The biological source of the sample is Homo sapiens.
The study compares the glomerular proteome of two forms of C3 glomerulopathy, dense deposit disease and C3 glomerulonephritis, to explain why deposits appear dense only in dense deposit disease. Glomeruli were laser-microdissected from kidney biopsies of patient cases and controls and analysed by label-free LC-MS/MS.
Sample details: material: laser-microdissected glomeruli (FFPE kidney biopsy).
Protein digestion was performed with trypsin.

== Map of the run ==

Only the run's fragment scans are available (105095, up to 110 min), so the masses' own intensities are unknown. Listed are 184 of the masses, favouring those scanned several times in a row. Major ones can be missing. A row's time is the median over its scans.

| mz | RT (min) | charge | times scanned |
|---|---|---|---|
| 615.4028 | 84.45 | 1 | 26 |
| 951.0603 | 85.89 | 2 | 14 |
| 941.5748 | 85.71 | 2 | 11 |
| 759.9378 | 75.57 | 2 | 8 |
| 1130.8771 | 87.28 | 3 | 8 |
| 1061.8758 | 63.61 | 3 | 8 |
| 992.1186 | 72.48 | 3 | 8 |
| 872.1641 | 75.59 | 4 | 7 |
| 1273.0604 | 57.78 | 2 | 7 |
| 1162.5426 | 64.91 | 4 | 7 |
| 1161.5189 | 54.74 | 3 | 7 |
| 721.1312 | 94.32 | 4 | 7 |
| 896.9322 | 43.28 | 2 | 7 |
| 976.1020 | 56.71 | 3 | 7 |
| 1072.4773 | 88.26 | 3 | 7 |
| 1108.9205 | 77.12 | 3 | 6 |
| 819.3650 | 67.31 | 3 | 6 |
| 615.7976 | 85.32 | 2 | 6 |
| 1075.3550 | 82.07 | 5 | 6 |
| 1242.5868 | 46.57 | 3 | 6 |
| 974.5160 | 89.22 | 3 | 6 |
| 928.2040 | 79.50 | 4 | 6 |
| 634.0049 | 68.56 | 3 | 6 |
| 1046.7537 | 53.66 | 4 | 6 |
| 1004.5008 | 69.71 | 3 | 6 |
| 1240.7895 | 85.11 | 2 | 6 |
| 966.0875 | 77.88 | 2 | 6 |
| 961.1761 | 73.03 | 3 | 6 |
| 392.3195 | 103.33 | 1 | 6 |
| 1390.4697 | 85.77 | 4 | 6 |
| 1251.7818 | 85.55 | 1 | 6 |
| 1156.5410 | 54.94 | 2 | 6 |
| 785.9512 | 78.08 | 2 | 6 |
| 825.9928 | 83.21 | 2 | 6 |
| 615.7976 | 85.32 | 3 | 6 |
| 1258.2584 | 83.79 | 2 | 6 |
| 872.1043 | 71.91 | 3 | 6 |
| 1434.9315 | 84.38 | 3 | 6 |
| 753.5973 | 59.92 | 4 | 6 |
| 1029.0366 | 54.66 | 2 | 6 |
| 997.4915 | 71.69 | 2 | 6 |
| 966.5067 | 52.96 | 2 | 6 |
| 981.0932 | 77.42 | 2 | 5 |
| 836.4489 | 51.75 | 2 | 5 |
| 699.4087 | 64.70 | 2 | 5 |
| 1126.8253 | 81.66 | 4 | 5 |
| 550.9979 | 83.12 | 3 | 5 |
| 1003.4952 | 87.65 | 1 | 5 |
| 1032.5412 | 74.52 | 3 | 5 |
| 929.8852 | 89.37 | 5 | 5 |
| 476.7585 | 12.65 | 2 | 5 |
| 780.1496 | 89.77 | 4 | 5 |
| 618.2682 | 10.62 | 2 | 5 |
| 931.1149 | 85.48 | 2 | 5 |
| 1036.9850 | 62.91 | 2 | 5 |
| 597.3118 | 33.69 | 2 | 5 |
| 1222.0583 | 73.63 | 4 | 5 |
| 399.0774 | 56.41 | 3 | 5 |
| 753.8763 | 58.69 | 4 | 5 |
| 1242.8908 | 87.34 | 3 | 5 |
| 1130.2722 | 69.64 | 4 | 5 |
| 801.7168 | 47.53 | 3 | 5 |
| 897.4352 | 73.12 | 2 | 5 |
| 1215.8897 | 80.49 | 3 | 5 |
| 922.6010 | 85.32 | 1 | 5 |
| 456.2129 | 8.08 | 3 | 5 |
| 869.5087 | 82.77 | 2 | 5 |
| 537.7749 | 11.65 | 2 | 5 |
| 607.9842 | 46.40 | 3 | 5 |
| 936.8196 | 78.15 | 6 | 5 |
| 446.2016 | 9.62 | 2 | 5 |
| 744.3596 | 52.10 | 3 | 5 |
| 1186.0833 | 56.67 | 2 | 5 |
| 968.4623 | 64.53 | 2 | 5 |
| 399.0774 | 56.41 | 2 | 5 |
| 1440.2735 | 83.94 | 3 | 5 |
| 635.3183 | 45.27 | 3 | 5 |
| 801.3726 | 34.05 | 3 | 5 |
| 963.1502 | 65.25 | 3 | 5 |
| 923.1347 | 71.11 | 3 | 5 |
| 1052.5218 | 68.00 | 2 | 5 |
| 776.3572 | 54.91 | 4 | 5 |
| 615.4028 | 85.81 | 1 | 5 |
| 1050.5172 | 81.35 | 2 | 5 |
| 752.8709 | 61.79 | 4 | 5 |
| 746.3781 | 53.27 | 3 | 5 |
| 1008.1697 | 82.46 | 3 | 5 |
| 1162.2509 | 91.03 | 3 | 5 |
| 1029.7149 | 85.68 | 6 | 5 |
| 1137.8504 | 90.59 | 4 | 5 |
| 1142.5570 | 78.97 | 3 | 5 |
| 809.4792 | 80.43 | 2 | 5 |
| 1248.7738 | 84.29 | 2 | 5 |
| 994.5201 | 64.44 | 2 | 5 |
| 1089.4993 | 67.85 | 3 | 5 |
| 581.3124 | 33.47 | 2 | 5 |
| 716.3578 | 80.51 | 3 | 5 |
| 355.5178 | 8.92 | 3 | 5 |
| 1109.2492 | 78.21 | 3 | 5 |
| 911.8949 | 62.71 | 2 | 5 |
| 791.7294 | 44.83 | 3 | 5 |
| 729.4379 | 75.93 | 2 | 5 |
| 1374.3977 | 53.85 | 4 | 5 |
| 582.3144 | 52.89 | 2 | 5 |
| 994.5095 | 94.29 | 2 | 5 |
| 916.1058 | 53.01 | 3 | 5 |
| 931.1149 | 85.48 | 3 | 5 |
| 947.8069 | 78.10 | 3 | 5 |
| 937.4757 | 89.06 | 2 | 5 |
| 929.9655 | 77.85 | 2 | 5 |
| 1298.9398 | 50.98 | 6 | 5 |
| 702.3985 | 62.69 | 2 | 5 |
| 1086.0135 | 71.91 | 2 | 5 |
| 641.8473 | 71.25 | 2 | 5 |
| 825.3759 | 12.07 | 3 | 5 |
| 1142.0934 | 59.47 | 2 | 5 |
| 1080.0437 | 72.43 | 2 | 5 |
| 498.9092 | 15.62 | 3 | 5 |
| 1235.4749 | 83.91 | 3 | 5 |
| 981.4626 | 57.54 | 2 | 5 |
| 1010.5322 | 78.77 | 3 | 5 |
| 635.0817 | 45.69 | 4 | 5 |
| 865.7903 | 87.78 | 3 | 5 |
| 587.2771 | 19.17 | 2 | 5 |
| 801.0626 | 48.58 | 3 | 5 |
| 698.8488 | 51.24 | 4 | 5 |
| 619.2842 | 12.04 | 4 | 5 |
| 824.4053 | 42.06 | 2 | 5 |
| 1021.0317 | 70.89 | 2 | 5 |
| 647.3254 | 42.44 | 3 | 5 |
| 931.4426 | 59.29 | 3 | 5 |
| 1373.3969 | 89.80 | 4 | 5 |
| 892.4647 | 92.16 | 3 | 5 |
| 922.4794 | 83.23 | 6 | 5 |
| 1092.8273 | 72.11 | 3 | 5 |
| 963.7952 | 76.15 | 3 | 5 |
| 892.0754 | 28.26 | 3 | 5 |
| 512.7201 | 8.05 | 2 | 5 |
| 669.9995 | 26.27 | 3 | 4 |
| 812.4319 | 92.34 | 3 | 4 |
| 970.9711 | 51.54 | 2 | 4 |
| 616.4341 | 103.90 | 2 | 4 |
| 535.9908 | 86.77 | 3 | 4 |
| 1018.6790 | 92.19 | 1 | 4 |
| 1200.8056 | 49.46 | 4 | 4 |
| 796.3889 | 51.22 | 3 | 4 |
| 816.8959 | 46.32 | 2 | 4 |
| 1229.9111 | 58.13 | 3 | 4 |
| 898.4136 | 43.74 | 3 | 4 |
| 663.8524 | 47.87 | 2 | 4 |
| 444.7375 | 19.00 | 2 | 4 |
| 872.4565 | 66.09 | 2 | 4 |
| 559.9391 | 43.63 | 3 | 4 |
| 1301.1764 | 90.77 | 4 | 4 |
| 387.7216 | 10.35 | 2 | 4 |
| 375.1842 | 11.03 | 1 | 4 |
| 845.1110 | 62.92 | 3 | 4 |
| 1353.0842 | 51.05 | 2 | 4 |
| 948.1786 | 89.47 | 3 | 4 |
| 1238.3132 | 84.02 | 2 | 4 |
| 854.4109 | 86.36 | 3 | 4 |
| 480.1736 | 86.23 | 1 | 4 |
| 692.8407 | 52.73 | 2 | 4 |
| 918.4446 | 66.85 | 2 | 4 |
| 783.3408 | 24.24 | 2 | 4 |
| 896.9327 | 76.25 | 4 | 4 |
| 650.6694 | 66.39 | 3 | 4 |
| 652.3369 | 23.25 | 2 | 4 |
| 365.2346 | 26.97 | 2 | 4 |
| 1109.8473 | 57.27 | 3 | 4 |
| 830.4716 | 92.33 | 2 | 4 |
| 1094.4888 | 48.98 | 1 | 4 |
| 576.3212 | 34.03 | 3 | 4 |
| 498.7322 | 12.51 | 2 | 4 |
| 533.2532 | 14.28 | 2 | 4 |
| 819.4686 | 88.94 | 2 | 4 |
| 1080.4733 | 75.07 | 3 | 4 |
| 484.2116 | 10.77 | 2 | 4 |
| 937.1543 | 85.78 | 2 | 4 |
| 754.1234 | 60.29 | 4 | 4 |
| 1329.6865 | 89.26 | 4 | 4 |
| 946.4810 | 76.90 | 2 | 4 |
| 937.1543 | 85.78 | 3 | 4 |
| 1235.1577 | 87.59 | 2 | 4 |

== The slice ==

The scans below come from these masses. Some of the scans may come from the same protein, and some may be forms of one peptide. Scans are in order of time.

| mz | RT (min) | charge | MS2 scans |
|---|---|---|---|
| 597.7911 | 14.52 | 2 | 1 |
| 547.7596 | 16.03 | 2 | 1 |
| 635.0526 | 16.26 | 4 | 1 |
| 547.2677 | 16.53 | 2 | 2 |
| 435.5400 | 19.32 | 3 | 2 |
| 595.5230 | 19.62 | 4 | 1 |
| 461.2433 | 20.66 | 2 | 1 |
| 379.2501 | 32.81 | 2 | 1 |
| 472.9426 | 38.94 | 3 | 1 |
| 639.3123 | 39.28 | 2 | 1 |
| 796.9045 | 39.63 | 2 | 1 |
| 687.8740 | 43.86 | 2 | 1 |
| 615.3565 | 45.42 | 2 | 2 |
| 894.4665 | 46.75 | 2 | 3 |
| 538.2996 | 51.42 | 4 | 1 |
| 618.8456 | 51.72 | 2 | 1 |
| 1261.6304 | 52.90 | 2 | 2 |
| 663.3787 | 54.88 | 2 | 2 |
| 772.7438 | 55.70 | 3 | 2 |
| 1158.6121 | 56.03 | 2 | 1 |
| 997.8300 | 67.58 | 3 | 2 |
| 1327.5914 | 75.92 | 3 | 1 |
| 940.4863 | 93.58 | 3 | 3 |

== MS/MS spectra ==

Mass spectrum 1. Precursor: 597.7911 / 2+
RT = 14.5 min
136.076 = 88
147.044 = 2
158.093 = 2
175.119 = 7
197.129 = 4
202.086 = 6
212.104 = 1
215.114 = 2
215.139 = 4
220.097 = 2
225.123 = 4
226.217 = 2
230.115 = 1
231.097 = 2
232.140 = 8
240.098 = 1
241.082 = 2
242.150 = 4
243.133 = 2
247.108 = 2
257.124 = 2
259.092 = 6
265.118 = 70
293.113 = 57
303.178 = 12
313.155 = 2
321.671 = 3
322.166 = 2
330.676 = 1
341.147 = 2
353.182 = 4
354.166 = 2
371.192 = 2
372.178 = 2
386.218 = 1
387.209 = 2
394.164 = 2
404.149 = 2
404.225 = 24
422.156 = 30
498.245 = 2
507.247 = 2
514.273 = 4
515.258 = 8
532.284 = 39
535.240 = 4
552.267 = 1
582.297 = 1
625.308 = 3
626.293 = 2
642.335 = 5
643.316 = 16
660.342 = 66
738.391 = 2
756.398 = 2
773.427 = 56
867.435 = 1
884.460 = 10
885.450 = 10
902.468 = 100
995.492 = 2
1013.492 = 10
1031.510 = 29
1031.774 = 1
Candidate peptides:
- YEELQQTAGR, 99%
Ions assigned:
m/z 136.076: Imm-Y
m/z 158.093: y1-NH3
m/z 175.119: y1
m/z 212.104: int. QT-H2O
m/z 215.114: y2-NH3
m/z 215.139: int. EL-CO
m/z 225.123: int. EL-H2O
m/z 230.115: int. QT
m/z 231.097: int. EE-CO
m/z 232.140: y2
m/z 241.082: int. EE-H2O
m/z 242.150: int. LQ
m/z 243.133: int. EL
m/z 257.124: int. QQ
m/z 259.092: int. EE
m/z 265.118: a2
m/z 293.113: b2
m/z 303.178: y3
m/z 321.671: y6-H2O^2+
m/z 322.166: y6-NH3^2+
m/z 330.676: y6^2+
m/z 353.182: int. ELQ-H2O
m/z 354.166: int. EEL-H2O
m/z 371.192: int. ELQ
m/z 372.178: int. EEL
m/z 386.218: y4-H2O
m/z 394.164: a3
m/z 404.149: b3-H2O
m/z 404.225: y4
m/z 422.156: b3
m/z 507.247: a4
m/z 514.273: y5-H2O
m/z 515.258: y5-NH3
m/z 532.284: y5
m/z 535.240: b4
m/z 642.335: y6-H2O
m/z 643.316: y6-NH3
m/z 660.342: y6
m/z 756.398: y7-NH3
m/z 773.427: y7
m/z 884.460: y8-H2O
m/z 885.450: y8-NH3
m/z 902.468: y8
m/z 1013.492: y9-H2O
m/z 1031.510: y9

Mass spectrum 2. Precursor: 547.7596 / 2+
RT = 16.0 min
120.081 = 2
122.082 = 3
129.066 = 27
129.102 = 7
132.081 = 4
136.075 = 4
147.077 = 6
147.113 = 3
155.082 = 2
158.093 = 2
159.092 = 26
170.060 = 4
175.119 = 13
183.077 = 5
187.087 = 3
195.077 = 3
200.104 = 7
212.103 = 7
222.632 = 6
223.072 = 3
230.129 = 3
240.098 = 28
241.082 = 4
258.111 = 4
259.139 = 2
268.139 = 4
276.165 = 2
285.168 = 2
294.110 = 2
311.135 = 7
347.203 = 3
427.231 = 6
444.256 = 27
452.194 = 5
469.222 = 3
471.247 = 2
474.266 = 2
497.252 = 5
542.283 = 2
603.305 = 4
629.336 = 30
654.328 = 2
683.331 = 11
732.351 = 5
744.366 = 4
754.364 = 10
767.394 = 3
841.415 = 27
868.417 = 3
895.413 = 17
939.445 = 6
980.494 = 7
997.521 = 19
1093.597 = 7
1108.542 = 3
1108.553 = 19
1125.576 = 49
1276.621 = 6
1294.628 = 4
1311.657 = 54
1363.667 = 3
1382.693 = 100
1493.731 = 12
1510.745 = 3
Candidate peptides:
- AQYEEIAN[+0.9840]R, 85%
Ions assigned:
m/z 136.075: Imm-Y
m/z 158.093: y1-NH3
m/z 175.119: y1
m/z 183.077: b2-NH3
m/z 200.104: b2
m/z 474.266: y4
m/z 603.305: y5
m/z 732.351: y6
m/z 895.413: y7

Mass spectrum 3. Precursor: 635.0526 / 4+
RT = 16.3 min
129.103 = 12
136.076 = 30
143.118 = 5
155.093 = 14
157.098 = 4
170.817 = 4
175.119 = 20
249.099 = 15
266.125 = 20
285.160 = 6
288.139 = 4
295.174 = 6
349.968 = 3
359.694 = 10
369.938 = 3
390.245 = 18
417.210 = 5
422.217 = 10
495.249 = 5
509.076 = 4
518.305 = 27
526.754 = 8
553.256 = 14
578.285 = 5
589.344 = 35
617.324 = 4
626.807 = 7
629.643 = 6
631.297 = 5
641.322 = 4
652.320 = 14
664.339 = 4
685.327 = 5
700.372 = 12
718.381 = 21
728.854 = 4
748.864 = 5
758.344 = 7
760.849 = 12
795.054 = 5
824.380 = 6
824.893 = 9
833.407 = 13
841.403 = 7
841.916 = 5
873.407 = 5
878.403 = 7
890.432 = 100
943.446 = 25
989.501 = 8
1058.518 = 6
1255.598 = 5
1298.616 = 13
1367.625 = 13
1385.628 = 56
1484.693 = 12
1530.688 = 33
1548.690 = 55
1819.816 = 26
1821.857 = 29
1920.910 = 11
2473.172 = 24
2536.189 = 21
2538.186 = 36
Candidate peptides:
- HQGVMVGM[+15.9949]GQK[+14.0157]DSYVGDEAQSKR, 70%
- HQGVMVGM[+15.9949]GQKD[+14.0157]SYVGDEAQSKR, 15%
The site of the modification is ambiguous.
Ions assigned for the first candidate:
m/z 129.103: int. GV-CO
m/z 136.076: Imm-Y
m/z 157.098: int. GV
m/z 175.119: y1
m/z 249.099: b2-NH3
m/z 266.125: b2
m/z 288.139: int. GVM
m/z 295.174: y5^2+
m/z 359.694: y6^2+
m/z 390.245: y3
m/z 417.210: y7^2+
m/z 422.217: b4
m/z 495.249: y9^2+
m/z 518.305: y4
m/z 553.256: b5
m/z 589.344: y5
m/z 652.320: b6
m/z 700.372: y6-H2O
m/z 718.381: y6
m/z 748.864: y13^2+
m/z 824.380: b15^2+
m/z 833.407: y7
m/z 841.403: y15^2+
m/z 873.407: y8-NH3
m/z 890.432: y8
m/z 943.446: y17^2+
m/z 989.501: y9
m/z 1298.616: b12
m/z 1367.625: b13-H2O
m/z 1385.628: b13
m/z 1484.693: b14-CH4SO
m/z 1530.688: b14-H2O
m/z 1548.690: b14
m/z 1819.816: b17

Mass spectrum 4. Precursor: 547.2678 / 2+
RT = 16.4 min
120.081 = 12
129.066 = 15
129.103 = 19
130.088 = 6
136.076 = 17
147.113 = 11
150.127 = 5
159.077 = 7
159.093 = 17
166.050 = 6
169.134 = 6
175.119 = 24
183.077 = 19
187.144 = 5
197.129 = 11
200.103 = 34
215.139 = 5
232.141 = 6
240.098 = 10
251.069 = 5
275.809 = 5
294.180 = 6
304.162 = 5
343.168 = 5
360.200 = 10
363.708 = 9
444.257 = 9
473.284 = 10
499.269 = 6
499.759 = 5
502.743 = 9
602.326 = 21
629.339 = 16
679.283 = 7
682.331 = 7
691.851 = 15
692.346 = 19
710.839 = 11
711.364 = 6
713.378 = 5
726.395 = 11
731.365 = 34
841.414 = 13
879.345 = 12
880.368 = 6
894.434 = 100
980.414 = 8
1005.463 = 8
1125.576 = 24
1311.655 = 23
Against scan 2, the neutral mass is about 0.98 Da lighter. Shared peaks include that scan's b2 and y1. Shifted by that mass: scan 2's y4 to 473.284, y5 to 602.326, y6 to 731.365, y7 to 894.434.
Candidate peptides:
- AQYEEIANR, 99%
Ions assigned:
m/z 136.076: Imm-Y
m/z 175.119: y1
m/z 183.077: b2-NH3
m/z 200.103: b2
m/z 343.168: y3-NH3
m/z 360.200: y3
m/z 473.284: y4
m/z 502.743: y8-H2O^2+
m/z 602.326: y5
m/z 731.365: y6
m/z 894.434: y7
m/z 1005.463: y8-NH3

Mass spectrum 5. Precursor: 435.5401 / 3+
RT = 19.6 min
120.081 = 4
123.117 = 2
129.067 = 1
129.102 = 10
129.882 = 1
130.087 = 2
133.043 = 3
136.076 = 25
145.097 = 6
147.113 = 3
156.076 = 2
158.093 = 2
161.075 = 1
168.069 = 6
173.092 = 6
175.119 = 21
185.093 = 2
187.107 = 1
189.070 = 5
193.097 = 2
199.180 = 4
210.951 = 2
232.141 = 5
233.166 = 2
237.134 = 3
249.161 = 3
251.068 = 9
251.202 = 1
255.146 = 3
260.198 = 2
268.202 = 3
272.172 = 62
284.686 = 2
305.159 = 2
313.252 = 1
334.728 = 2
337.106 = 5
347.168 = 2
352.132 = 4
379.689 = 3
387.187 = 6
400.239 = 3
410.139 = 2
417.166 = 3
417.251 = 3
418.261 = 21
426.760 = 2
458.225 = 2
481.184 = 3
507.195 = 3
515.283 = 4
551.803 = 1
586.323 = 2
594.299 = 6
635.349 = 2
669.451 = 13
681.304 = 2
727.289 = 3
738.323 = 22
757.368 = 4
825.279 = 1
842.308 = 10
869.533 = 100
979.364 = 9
Candidate peptides:
- LIVHN[+0.9840]GYC[+57.0215]DGR, 99%
Ions assigned:
m/z 133.043: Imm-C(cam)
m/z 136.076: Imm-Y
m/z 158.093: y1-NH3
m/z 175.119: y1
m/z 199.180: a2
m/z 232.141: y2
m/z 347.168: y3
m/z 481.184: y8-H2O^2+
m/z 507.195: y4
m/z 635.349: b6
m/z 727.289: y6
m/z 825.279: y7-NH3
m/z 842.308: y7
m/z 979.364: y8

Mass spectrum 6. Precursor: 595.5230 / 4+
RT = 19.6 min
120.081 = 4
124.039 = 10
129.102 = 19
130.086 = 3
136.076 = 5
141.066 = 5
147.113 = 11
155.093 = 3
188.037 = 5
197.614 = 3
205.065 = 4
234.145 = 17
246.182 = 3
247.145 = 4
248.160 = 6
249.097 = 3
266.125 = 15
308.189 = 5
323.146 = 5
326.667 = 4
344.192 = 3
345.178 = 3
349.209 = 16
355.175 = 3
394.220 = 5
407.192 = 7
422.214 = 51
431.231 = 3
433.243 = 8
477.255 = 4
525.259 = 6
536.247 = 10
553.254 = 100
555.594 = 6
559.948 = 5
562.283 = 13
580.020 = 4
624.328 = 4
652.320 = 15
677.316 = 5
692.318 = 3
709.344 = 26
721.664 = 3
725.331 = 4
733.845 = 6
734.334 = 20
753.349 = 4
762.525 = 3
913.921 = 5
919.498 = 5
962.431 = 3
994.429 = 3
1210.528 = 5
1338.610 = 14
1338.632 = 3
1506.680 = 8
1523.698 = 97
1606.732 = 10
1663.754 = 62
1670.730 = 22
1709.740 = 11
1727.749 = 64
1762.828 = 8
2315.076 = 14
Candidate peptides:
- HQGVMVGMGQK[+27.9949]DSYVGDEAQSK, 45%
- HQGVMVGMGQKDS[+27.9949]YVGDEAQSK, 20%
The site of the modification is ambiguous.
Ions assigned for the first candidate:
m/z 129.102: y1-H2O
m/z 130.086: y1-NH3
m/z 136.076: Imm-Y
m/z 147.113: y1
m/z 234.145: y2
m/z 249.097: b2-NH3
m/z 266.125: b2
m/z 323.146: b3
m/z 326.667: b6^2+
m/z 344.192: y3-H2O
m/z 345.178: y3-NH3
m/z 355.175: b7^2+
m/z 394.220: a4
m/z 407.192: int. SYVG
m/z 422.214: b4
m/z 433.243: y4
m/z 525.259: a5
m/z 553.254: b5
m/z 562.283: y5
m/z 624.328: a6
m/z 652.320: b6
m/z 677.316: y6
m/z 692.318: b13^2+
m/z 709.344: b7
m/z 734.334: y7
m/z 913.921: y17^2+
m/z 1670.730: y15
m/z 1709.740: y16-H2O
m/z 1727.749: y16

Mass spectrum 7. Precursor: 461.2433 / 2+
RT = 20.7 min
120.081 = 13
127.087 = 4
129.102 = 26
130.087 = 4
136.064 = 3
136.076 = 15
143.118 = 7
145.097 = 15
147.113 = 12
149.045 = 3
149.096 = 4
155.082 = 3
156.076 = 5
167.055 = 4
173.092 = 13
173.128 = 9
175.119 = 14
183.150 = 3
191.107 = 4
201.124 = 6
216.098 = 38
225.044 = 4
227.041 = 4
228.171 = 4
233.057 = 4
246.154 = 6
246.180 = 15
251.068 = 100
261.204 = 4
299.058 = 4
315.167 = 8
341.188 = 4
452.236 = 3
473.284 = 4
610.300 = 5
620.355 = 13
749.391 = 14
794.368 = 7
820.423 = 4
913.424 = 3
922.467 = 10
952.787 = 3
Candidate peptides:
- TAEFQVAR, 99%
Ions assigned:
m/z 120.081: Imm-F
m/z 145.097: a2
m/z 155.082: b2-H2O
m/z 173.092: b2
m/z 175.119: y1
m/z 246.154: y2
m/z 452.236: precursor-H2O^2+
m/z 473.284: y4
m/z 620.355: y5
m/z 749.391: y6
m/z 820.423: y7

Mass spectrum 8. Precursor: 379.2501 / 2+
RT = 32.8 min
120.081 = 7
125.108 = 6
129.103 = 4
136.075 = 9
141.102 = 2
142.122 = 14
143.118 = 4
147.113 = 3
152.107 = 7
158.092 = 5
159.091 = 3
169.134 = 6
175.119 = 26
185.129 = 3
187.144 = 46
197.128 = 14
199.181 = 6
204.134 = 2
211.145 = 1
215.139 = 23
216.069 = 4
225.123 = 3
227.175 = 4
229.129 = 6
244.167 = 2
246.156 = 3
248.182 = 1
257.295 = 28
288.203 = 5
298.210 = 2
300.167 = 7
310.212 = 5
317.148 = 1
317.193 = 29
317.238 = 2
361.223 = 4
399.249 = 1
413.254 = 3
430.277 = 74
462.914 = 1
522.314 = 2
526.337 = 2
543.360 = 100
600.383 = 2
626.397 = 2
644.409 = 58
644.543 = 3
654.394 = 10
Candidate peptides:
- LTILAAR, 99%
Ions assigned:
m/z 158.092: y1-NH3
m/z 175.119: y1
m/z 185.129: int. LA
m/z 187.144: a2
m/z 197.128: b2-H2O
m/z 199.181: int. IL-CO
m/z 215.139: b2
m/z 227.175: int. IL
m/z 229.129: y2-NH3
m/z 246.156: y2
m/z 298.210: int. ILA
m/z 300.167: y3-NH3
m/z 310.212: b3-H2O
m/z 317.193: y3
m/z 413.254: y4-NH3
m/z 430.277: y4
m/z 526.337: y5-NH3
m/z 543.360: y5
m/z 626.397: y6-H2O
m/z 644.409: y6

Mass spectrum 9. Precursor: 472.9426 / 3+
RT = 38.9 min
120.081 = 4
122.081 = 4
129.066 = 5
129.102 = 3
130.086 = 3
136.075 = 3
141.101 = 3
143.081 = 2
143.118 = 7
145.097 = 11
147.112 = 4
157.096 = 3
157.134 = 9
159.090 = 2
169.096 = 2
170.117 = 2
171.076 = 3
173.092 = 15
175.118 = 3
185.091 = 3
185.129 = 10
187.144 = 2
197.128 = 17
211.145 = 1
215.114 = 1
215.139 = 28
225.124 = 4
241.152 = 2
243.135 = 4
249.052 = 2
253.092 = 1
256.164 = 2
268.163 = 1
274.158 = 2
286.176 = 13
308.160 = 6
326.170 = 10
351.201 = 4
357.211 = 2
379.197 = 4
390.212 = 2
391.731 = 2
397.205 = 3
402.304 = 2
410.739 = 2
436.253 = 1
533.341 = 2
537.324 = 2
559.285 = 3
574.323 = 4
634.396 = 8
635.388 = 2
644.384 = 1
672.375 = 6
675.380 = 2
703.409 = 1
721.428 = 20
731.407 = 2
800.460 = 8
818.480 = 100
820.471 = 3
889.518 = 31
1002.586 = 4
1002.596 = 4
Candidate peptides:
- EITALAPSTMK[+14.0157]IK, 85%
Ions assigned:
m/z 129.102: y1-H2O
m/z 130.086: y1-NH3
m/z 141.101: int. AP-CO
m/z 145.097: int. TA-CO
m/z 147.112: y1
m/z 157.096: int. PS-CO
m/z 157.134: int. AL-CO
m/z 169.096: int. AP
m/z 173.092: int. TA
m/z 185.091: int. PS
m/z 185.129: int. AL
m/z 215.139: a2
m/z 225.124: b2-H2O
m/z 243.135: b2
m/z 256.164: int. ALA
m/z 268.163: int. ITA-H2O
m/z 274.158: int. MK[+14.0157]
m/z 286.176: int. ITA
m/z 326.170: b3-H2O
m/z 357.211: int. TALA
m/z 397.205: b4-H2O
m/z 402.304: y3
m/z 436.253: y8-H2O^2+
m/z 533.341: y4
m/z 537.324: y10^2+
m/z 634.396: y5
m/z 635.388: y12-H2O^2+
m/z 644.384: y12^2+
m/z 672.375: int. PSTMK[+14.0157]I
m/z 703.409: y6-H2O
m/z 721.428: y6
m/z 800.460: y7-H2O
m/z 818.480: y7
m/z 889.518: y8
m/z 1002.596: y9

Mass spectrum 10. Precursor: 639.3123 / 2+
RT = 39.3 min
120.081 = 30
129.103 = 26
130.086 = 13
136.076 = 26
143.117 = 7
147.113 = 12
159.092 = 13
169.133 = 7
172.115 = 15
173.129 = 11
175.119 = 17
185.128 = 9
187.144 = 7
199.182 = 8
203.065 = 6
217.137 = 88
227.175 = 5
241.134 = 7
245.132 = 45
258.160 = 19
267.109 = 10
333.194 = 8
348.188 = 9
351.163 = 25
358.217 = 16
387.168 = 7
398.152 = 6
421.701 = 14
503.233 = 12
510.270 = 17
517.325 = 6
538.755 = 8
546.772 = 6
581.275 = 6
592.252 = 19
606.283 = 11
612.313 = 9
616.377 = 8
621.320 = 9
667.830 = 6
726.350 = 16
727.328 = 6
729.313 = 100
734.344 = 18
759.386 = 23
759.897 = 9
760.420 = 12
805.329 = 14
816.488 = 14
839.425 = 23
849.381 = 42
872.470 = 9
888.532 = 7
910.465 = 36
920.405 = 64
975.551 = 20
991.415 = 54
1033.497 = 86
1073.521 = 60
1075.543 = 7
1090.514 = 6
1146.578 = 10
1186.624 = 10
Candidate peptides:
- MLLADQGQ[+0.9840]SWK, 75%
- MLLADQ[+0.9840]GQSWK, 20%
The site of the modification is ambiguous.
Ions assigned for the first candidate:
m/z 129.103: y1-H2O
m/z 130.086: y1-NH3
m/z 147.113: y1
m/z 159.092: Imm-W
m/z 217.137: a2
m/z 245.132: b2
m/z 333.194: y2
m/z 358.217: b3
m/z 606.283: y5
m/z 734.344: y6
m/z 849.381: y7
m/z 920.405: y8
m/z 1033.497: y9
m/z 1146.578: y10

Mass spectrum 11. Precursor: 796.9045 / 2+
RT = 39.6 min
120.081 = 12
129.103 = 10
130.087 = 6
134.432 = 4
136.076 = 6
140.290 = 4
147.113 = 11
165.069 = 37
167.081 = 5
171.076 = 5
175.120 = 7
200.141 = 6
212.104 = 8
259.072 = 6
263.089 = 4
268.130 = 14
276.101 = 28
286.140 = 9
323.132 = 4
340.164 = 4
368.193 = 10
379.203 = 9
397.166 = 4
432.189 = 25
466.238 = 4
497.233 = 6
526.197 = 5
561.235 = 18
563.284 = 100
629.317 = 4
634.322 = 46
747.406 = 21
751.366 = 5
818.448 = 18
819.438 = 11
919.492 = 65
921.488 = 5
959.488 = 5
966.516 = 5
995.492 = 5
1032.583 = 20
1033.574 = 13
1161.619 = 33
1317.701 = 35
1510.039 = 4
Candidate peptides:
- M[+15.9949]QK[+27.9949]EITALAPSTMK, 90%
Ions assigned:
m/z 129.103: y1-H2O
m/z 130.087: y1-NH3
m/z 147.113: y1
m/z 212.104: b2-CH4SO
m/z 259.072: b2-NH3
m/z 268.130: int. K[+27.9949]E-H2O
m/z 276.101: b2
m/z 286.140: int. K[+27.9949]E
m/z 368.193: b3-CH4SO
m/z 379.203: y3
m/z 432.189: b3
m/z 466.238: y4
m/z 497.233: b4-CH4SO
m/z 561.235: b4
m/z 563.284: y5
m/z 634.322: y6
m/z 747.406: y7
m/z 818.448: y8
m/z 919.492: y9
m/z 959.488: b8
m/z 1032.583: y10
m/z 1161.619: y11
m/z 1317.701: y12

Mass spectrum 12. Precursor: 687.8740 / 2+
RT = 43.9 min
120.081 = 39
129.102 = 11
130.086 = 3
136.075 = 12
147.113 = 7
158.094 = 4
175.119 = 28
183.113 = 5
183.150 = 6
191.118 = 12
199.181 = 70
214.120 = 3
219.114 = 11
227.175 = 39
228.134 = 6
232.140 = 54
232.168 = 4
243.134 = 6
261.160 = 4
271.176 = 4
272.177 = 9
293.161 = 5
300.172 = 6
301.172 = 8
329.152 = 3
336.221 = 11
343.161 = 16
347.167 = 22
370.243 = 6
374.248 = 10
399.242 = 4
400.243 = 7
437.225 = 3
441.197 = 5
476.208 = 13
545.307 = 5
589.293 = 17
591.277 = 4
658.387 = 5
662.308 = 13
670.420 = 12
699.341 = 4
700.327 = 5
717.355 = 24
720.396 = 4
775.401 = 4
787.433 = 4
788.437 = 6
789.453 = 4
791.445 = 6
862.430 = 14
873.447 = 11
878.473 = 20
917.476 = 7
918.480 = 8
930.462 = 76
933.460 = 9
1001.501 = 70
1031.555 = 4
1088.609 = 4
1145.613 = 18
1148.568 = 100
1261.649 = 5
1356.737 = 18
Candidate peptides:
- LIFAGK[+27.9949]QLEDGR, 90%
Ions assigned:
m/z 120.081: Imm-F
m/z 158.094: y1-NH3
m/z 175.119: y1
m/z 191.118: int. FA-CO
m/z 199.181: a2
m/z 214.120: int. GK[+27.9949]
m/z 219.114: int. FA
m/z 227.175: b2
m/z 232.140: y2
m/z 243.134: int. LE
m/z 261.160: int. IF
m/z 329.152: y3-H2O
m/z 347.167: y3
m/z 374.248: b3
m/z 437.225: y7^2+
m/z 476.208: y4
m/z 589.293: y5
m/z 658.387: b6
m/z 699.341: y6-H2O
m/z 700.327: y6-NH3
m/z 717.355: y6
m/z 873.447: y7
m/z 930.462: y8
m/z 1001.501: y9
m/z 1148.568: y10
m/z 1261.649: y11

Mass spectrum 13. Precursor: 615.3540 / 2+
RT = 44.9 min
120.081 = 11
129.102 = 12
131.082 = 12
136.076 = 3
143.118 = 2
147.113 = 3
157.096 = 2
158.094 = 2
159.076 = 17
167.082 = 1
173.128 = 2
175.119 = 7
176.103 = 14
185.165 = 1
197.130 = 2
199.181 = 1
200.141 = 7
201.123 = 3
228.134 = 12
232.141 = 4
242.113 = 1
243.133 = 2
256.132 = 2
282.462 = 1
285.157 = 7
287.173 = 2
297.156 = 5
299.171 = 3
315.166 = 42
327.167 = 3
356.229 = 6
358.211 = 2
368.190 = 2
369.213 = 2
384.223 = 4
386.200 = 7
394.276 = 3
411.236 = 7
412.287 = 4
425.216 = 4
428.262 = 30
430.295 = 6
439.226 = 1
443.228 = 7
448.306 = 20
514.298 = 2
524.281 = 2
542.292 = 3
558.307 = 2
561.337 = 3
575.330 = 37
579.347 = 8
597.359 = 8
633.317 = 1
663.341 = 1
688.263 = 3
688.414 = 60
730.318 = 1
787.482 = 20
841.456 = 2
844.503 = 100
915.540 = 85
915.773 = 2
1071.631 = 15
Candidate peptides:
- SAK[+27.9949]AGVIFPVGR, 90%
Ions assigned:
m/z 120.081: Imm-F
m/z 129.102: int. GV-CO
m/z 131.082: a2
m/z 157.096: int. GV
m/z 158.094: y1-NH3
m/z 159.076: b2
m/z 175.119: y1
m/z 197.130: int. PV
m/z 200.141: int. AK[+27.9949]-CO
m/z 228.134: int. AK[+27.9949]
m/z 232.141: y2
m/z 285.157: int. K[+27.9949]AG
m/z 287.173: a3
m/z 297.156: b3-H2O
m/z 299.171: int. AK[+27.9949]A
m/z 315.166: b3
m/z 358.211: a4
m/z 368.190: b4-H2O
m/z 384.223: int. K[+27.9949]AGV
m/z 386.200: b4
m/z 411.236: y4-NH3
m/z 425.216: b5-H2O
m/z 428.262: y4
m/z 443.228: b5
m/z 514.298: a6
m/z 524.281: b6-H2O
m/z 542.292: b6
m/z 558.307: y5-NH3
m/z 575.330: y5
m/z 688.414: y6
m/z 787.482: y7
m/z 844.503: y8
m/z 915.540: y9
m/z 1071.631: y10

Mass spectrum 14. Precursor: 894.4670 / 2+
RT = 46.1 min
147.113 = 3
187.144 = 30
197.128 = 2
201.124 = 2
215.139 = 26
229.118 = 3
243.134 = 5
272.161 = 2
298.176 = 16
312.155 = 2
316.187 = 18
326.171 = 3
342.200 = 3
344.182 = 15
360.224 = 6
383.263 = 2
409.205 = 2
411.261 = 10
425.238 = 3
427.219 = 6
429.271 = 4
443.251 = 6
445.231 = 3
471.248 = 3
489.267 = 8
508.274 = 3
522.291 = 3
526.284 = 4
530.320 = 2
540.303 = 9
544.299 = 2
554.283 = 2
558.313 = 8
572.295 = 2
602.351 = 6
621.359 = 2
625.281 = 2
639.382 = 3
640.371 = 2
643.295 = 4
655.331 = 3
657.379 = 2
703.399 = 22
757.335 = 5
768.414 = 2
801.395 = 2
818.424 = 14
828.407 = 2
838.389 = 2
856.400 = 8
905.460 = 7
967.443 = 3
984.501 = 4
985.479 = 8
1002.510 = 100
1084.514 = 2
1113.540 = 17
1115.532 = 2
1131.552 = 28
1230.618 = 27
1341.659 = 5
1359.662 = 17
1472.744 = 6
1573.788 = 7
Candidate peptides:
- TITLEVEPSDTIENVK, 99%
Ions assigned:
m/z 147.113: y1
m/z 187.144: a2
m/z 197.128: b2-H2O
m/z 201.124: int. EV-CO
m/z 215.139: b2
m/z 229.118: int. EV
m/z 243.134: int. LE
m/z 298.176: b3-H2O
m/z 316.187: b3
m/z 326.171: int. VEP
m/z 342.200: int. LEV
m/z 344.182: int. TLE
m/z 360.224: y3
m/z 411.261: b4-H2O
m/z 429.271: b4
m/z 443.251: int. TLEV
m/z 471.248: int. LEVE
m/z 489.267: y4
m/z 530.320: a5
m/z 540.303: b5-H2O
m/z 558.313: b5
m/z 602.351: y5
m/z 643.295: int. PSDTIE
m/z 657.379: b6
m/z 703.399: y6
m/z 768.414: b7-H2O
m/z 801.395: y7-NH3
m/z 818.424: y7
m/z 905.460: y8
m/z 984.501: y9-H2O
m/z 985.479: y9-NH3
m/z 1002.510: y9
m/z 1113.540: y10-H2O
m/z 1131.552: y10
m/z 1230.618: y11
m/z 1341.659: y12-H2O
m/z 1359.662: y12
m/z 1472.744: y13
m/z 1573.788: y14

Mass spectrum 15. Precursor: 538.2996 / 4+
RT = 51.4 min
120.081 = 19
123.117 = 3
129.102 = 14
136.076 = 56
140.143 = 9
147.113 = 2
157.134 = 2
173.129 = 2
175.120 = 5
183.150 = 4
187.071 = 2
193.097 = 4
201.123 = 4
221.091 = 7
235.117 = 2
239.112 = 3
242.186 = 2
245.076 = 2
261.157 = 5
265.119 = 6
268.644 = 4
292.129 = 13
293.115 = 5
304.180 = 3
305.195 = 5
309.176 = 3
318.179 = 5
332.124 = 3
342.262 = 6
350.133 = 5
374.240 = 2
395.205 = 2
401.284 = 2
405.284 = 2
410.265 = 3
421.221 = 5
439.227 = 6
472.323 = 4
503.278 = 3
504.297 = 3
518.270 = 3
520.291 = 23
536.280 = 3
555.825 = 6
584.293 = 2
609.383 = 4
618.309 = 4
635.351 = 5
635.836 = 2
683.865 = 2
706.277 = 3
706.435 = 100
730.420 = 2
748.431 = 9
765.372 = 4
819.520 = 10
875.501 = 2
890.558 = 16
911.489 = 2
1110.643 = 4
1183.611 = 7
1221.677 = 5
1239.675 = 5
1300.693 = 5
Candidate peptides:
- VTHTVPIYEGYALPHAILR, 98%
Ions assigned:
m/z 136.076: Imm-Y
m/z 173.129: a2
m/z 175.120: y1
m/z 187.071: int. EG
m/z 193.097: int. GY-CO
m/z 201.123: b2
m/z 221.091: int. GY
m/z 235.117: int. PH
m/z 239.112: int. TH
m/z 265.119: int. YE-CO
m/z 292.129: int. GYA
m/z 293.115: int. YE
m/z 305.195: y5^2+
m/z 309.176: b6-H2O^2+
m/z 318.179: b6^2+
m/z 332.124: int. YEG-H2O
m/z 350.133: int. YEG
m/z 401.284: y3
m/z 410.265: y7^2+
m/z 421.221: b4-H2O
m/z 439.227: b4
m/z 472.323: y4
m/z 520.291: b5-H2O
m/z 555.825: y10^2+
m/z 609.383: y5
m/z 635.351: b6
m/z 706.435: y6
m/z 730.420: b7-H2O
m/z 748.431: b7
m/z 819.520: y7
m/z 890.558: y8
m/z 1110.643: y10
m/z 1221.677: y11-H2O
m/z 1239.675: y11

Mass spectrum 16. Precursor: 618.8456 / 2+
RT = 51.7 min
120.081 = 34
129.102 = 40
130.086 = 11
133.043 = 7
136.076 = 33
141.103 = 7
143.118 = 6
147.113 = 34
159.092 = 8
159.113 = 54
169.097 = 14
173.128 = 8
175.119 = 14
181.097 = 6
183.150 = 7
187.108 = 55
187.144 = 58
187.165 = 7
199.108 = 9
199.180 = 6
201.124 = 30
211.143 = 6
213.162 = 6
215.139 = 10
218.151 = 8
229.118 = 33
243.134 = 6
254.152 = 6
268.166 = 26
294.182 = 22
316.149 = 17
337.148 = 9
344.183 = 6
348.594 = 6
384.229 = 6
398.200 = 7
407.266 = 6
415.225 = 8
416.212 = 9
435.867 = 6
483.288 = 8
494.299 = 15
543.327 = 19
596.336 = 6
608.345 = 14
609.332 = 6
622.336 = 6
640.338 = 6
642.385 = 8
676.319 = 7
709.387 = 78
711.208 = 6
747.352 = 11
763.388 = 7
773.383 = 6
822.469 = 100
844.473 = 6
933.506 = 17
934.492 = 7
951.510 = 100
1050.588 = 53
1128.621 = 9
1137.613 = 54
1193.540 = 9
Candidate peptides:
- VSVELTNSLFK, 99%
Ions assigned:
m/z 120.081: Imm-F
m/z 129.102: y1-H2O
m/z 130.086: y1-NH3
m/z 147.113: y1
m/z 159.113: a2
m/z 169.097: b2-H2O
m/z 173.128: int. SL-CO
m/z 187.108: b2
m/z 187.144: int. LT-CO
m/z 201.124: int. SL
m/z 215.139: int. LT
m/z 229.118: int. VE
m/z 243.134: int. EL
m/z 268.166: b3-H2O
m/z 294.182: y2
m/z 316.149: int. SVE
m/z 344.183: int. ELT
m/z 407.266: y3
m/z 415.225: b4
m/z 416.212: int. LTNS
m/z 494.299: y4
m/z 608.345: y5
m/z 709.387: y6
m/z 822.469: y7
m/z 933.506: y8-H2O
m/z 934.492: y8-NH3
m/z 951.510: y8
m/z 1050.588: y9
m/z 1137.613: y10

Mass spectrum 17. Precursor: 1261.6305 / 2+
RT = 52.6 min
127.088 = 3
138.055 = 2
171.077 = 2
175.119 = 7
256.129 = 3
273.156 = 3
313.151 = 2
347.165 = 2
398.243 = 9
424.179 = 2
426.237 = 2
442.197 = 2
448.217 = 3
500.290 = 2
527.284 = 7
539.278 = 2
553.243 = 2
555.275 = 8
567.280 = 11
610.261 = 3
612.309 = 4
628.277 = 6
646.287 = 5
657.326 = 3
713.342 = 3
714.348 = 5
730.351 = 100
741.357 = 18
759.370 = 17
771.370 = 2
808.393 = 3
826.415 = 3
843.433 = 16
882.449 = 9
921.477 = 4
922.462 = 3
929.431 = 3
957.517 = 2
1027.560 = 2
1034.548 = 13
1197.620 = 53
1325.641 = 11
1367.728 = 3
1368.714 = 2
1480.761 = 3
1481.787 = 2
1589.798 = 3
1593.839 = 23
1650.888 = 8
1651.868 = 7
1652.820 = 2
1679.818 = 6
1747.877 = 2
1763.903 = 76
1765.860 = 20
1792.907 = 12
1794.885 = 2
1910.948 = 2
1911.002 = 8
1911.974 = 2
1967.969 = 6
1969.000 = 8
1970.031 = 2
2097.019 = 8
Candidate peptides: no reliable match

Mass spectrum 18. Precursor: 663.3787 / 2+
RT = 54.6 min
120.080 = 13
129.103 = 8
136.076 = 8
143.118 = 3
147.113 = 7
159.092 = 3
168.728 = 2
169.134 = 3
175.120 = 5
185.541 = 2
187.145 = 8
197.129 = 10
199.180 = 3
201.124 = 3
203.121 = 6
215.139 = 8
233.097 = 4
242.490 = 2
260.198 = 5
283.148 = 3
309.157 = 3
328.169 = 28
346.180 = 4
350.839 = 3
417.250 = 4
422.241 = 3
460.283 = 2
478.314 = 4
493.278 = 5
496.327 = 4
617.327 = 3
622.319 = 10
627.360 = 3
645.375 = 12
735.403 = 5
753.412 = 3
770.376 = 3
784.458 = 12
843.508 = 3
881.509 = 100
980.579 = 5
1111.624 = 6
Candidate peptides:
- LTMVPPNIAELK, 99%
Ions assigned:
m/z 129.103: y1-H2O
m/z 147.113: y1
m/z 187.145: a2
m/z 197.129: b2-H2O
m/z 215.139: b2
m/z 233.097: int. TM
m/z 260.198: y2
m/z 309.157: int. PPN
m/z 328.169: b3-H2O
m/z 346.180: b3
m/z 422.241: int. PPNI
m/z 493.278: int. PPNIA
m/z 622.319: int. PPNIAE
m/z 784.458: y7
m/z 881.509: y8
m/z 980.579: y9
m/z 1111.624: y10

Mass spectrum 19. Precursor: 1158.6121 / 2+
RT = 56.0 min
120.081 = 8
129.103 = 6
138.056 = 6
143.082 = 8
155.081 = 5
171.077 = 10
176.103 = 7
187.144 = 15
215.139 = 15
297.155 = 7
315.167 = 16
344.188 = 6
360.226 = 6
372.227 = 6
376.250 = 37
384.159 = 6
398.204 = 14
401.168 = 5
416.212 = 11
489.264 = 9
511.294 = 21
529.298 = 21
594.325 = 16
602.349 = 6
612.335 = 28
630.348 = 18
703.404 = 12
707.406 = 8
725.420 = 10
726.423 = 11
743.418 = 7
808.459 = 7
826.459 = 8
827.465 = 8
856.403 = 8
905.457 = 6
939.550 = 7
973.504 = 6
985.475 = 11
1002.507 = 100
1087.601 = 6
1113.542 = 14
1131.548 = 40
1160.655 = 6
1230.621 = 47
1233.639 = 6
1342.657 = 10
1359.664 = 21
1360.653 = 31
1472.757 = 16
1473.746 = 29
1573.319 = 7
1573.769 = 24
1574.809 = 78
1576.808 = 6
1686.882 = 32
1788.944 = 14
Relative to scan 14, the neutral mass is about 528.29 Da heavier. Shared peaks include that scan's y6, y8, y9, y10, y11, y12, y13 and y14.
Candidate peptides:
- TLTGK[+27.9949]TITLEVEPSDTIENVK, 90%
Ions assigned:
m/z 129.103: y1-H2O
m/z 187.144: a2
m/z 215.139: b2
m/z 297.155: int. TGK[+27.9949]-H2O
m/z 315.167: int. TGK[+27.9949]
m/z 360.226: y3
m/z 401.168: int. PSDT
m/z 416.212: int. TGK[+27.9949]T
m/z 489.264: y4
m/z 511.294: b5-H2O
m/z 529.298: b5
m/z 602.349: y5
m/z 612.335: b6-H2O
m/z 630.348: b6
m/z 703.404: y6
m/z 725.420: b7-H2O
m/z 743.418: b7
m/z 826.459: b8-H2O
m/z 827.465: b8-NH3
m/z 905.457: y8
m/z 939.550: b9-H2O
m/z 985.475: y9-NH3
m/z 1002.507: y9
m/z 1113.542: y10-H2O
m/z 1131.548: y10
m/z 1230.621: y11
m/z 1342.657: y12-NH3
m/z 1359.664: y12
m/z 1472.757: y13
m/z 1573.769: y14
m/z 1686.882: y15

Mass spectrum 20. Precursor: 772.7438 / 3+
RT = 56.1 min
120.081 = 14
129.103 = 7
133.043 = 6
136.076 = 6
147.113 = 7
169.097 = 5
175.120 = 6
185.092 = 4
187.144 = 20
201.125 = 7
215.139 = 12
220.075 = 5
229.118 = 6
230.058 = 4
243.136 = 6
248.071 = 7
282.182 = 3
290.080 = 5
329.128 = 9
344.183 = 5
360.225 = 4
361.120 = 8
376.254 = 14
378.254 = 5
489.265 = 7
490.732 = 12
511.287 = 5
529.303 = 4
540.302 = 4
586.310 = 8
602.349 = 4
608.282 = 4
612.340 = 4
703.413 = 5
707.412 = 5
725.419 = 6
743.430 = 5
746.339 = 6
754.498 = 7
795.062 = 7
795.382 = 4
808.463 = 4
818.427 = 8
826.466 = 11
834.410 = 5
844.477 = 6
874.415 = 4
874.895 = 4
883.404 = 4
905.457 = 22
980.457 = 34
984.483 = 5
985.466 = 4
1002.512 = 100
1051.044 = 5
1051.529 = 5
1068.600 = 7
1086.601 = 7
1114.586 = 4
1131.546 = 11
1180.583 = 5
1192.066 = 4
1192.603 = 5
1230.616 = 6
The same neutral mass as scan 19, at another charge and at about the same time. The peaks in common include that scan's b7, y3, y4, y5, y8, y9, y10 and y11.
Candidate peptides:
- TLTGK[+27.9949]TITLEVEPSDTIENVK, 65%
- [+27.9949]-TLTGKTITLEVEPSDTIENVK, 10%
- TLT[+27.9949]GKTITLEVEPSDTIENVK, 10%
The site of the modification is ambiguous.
Ions assigned for the first candidate:
m/z 129.103: y1-H2O
m/z 147.113: y1
m/z 185.092: int. PS
m/z 187.144: a2
m/z 201.125: int. EV-CO
m/z 215.139: b2
m/z 229.118: int. EV
m/z 243.136: int. LE
m/z 344.183: int. TLE
m/z 360.225: y3
m/z 489.265: y4
m/z 511.287: b5-H2O
m/z 529.303: b5
m/z 602.349: y5
m/z 612.340: b6-H2O
m/z 725.419: b7-H2O
m/z 743.430: b7
m/z 818.427: y7
m/z 826.466: b8-H2O
m/z 844.477: b8
m/z 905.457: y8
m/z 1002.512: y9
m/z 1068.600: b10-H2O
m/z 1086.601: b10
m/z 1131.546: y10
m/z 1230.616: y11

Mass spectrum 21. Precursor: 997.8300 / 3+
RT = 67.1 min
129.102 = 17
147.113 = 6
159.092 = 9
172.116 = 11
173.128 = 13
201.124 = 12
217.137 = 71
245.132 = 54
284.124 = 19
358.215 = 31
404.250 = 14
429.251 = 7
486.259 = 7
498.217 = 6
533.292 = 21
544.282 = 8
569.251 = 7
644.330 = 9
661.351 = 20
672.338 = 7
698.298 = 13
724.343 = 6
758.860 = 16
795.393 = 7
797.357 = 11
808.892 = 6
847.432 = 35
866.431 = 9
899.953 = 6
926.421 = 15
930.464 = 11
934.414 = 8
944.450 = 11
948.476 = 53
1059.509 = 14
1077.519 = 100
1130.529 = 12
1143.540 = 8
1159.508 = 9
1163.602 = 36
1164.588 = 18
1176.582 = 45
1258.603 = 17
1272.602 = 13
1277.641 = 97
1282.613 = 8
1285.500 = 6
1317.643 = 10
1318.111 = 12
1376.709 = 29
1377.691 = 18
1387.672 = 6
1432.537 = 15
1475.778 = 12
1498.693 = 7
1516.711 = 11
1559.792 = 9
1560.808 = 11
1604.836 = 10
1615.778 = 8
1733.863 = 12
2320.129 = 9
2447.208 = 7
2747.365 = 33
Candidate peptides:
- MLLADQGQSWKEEVVTVETWQEGSLK, 99%
Ions assigned:
m/z 129.102: y1-H2O
m/z 147.113: y1
m/z 159.092: Imm-W
m/z 173.128: int. VT-CO
m/z 201.124: int. VT
m/z 217.137: a2
m/z 245.132: b2
m/z 358.215: b3
m/z 404.250: y4
m/z 429.251: b4
m/z 486.259: int. KEEV
m/z 533.292: y5
m/z 544.282: b5
m/z 644.330: y6-NH3
m/z 661.351: y6
m/z 672.338: b6
m/z 758.860: b13^2+
m/z 847.432: y7
m/z 930.464: y8-H2O
m/z 944.450: b9
m/z 948.476: y8
m/z 1059.509: y9-H2O
m/z 1077.519: y9
m/z 1130.529: b10
m/z 1176.582: y10
m/z 1277.641: y11
m/z 1317.643: y23^2+
m/z 1376.709: y12
m/z 1387.672: b12
m/z 1475.778: y13
m/z 1498.693: b13-H2O
m/z 1516.711: b13
m/z 1604.836: y14
m/z 1615.778: b14
m/z 1733.863: y15
m/z 2320.129: y20
m/z 2747.365: y24
Probably co-isolated: SHC[+57.0215]IAEVENDEM[+15.9949]PADLPSLAADFVESK (3+), giving b5 569.251, b6 698.298, y7 795.393, b7 797.357, y8 866.431, y11 1163.602, y15 1559.792

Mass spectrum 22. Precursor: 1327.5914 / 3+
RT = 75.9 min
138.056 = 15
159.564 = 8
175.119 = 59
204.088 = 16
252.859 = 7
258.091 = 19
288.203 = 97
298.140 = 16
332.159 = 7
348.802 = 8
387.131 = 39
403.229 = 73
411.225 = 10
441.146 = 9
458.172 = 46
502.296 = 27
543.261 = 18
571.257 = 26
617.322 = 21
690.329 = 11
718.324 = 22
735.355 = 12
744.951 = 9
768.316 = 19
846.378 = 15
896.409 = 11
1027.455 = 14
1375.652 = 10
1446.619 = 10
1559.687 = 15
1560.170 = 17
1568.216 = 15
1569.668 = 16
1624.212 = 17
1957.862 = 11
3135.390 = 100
Candidate peptides:
- C[+57.0215]PEALFQPSFLGMESC[+57.0215]GIHETTFNSIMKC[+47.9847]DVDIR, 40%
Ions assigned:
m/z 175.119: y1
m/z 258.091: b2
m/z 288.203: y2
m/z 298.140: int. PEA
m/z 332.159: int. PSF
m/z 387.131: b3
m/z 403.229: y3
m/z 411.225: int. PEAL
m/z 458.172: b4
m/z 502.296: y4
m/z 543.261: a5
m/z 571.257: b5
m/z 617.322: y5
m/z 690.329: a6
m/z 718.324: b6
m/z 768.316: y6
m/z 846.378: b7
m/z 896.409: y7
m/z 1027.455: y8
m/z 1559.687: y27-NH3^2+
m/z 1568.216: y27^2+
m/z 3135.390: y27

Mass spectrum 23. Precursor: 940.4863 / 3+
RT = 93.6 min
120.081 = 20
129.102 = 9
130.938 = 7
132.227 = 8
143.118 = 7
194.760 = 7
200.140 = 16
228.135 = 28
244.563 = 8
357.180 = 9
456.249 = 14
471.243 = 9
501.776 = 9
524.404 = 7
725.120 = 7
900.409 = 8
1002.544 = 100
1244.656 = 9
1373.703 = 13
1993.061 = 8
Candidate peptides:
- NLEVLNFFNNQIEELPTQ[+0.9840]ISSLQK, 45%
- NLEVLNFFNNQIEELPTQISSLQ[+0.9840]K, 40%
The site of the modification is ambiguous.
Ions assigned for the first candidate:
m/z 120.081: Imm-F
m/z 129.102: y1-H2O
m/z 200.140: a2
m/z 228.135: b2
m/z 357.180: b3
m/z 456.249: b4
m/z 501.776: y9^2+
m/z 1002.544: y9
m/z 1244.656: y11
m/z 1373.703: y12

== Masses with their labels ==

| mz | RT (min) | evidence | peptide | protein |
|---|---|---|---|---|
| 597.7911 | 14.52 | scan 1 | YEELQQTAGR | KRT5 (or a close relative), a contaminant |
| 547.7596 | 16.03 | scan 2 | AQYEEIAN[+0.9840]R | KRT5 (or a close relative), a contaminant |
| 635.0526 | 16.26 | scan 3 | HQGVMVGM[+15.9949]GQK[+14.0157]DSYVGDEAQSKR (site uncertain) | ACTG1 (or a close relative) |
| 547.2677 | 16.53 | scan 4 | AQYEEIANR | KRT5 (or a close relative), a contaminant |
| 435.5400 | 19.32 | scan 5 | LIVHN[+0.9840]GYC[+57.0215]DGR | RBP4 |
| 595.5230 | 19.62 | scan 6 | HQGVMVGMGQK[+27.9949]DSYVGDEAQSK (only a guess) | ACTG1 (or a close relative), if the peptide is right |
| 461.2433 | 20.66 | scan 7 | TAEFQVAR | FARSB |
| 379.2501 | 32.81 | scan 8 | LTILAAR | MYLK |
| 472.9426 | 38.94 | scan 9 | EITALAPSTMK[+14.0157]IK | ACTG1 (or a close relative) |
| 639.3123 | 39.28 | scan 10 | MLLADQGQ[+0.9840]SWK (site uncertain) | GSTP1 |
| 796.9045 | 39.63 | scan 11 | M[+15.9949]QK[+27.9949]EITALAPSTMK | ACTG1 (or a close relative) |
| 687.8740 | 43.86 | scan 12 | LIFAGK[+27.9949]QLEDGR | UBA52 (or a close relative) |
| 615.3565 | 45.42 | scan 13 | SAK[+27.9949]AGVIFPVGR | MACROH2A1 |
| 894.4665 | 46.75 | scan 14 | TITLEVEPSDTIENVK | UBA52 (or a close relative) |
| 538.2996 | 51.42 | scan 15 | VTHTVPIYEGYALPHAILR | ACTG1 (or a close relative) |
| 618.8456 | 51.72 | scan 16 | VSVELTNSLFK | JUP |
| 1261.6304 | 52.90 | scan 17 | unknown | - |
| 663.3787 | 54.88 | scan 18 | LTMVPPNIAELK | RSU1 |
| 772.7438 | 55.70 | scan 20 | TLTGK[+27.9949]TITLEVEPSDTIENVK (site uncertain) | UBA52 (or a close relative) |
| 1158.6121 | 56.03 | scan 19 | TLTGK[+27.9949]TITLEVEPSDTIENVK | UBA52 (or a close relative) |
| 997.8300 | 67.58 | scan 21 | MLLADQGQSWKEEVVTVETWQEGSLK | GSTP1 |
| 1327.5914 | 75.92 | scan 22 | C[+57.0215]PEALFQPSFLGMESC[+57.0215]GIHETTFNSIMKC[+47.9847]DVDIR (only a guess) | ACTG1 (or a close relative), if the peptide is right |
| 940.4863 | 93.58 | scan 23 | NLEVLNFFNNQIEELPTQ[+0.9840]ISSLQK (site uncertain) | RSU1 |

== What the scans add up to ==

- Scans 1, 2 and 4: 2 peptides of Keratin, type II cytoskeletal 5 (KRT5, P13647), a common contaminant. These scans cover residues 344-352 and 365-374 of its 590 residues.
- Scans 3, 9, 11 and 15: 4 peptides of Actin, cytoplasmic 2 (ACTG1, P63261). These scans cover residues 40-62, 159-177 and 313-328 of its 375 residues. Each could also come from a close relative. Scans 6 and 22 may belong here too.
- Scans 10 and 21: 2 peptides of Glutathione S-transferase P (GSTP1, P09211). These scans cover residues 20-45 of its 210 residues.
- Scans 12, 14, 19 and 20: 3 peptides of Ubiquitin-ribosomal protein eL40 fusion protein (UBA52, P62987). These scans cover residues 7-27 and 43-54 of its 128 residues. Each could also come from a close relative.
- Scans 18 and 23: 2 peptides of Ras suppressor protein 1 (RSU1, Q15404). These scans cover residues 52-87 of its 277 residues.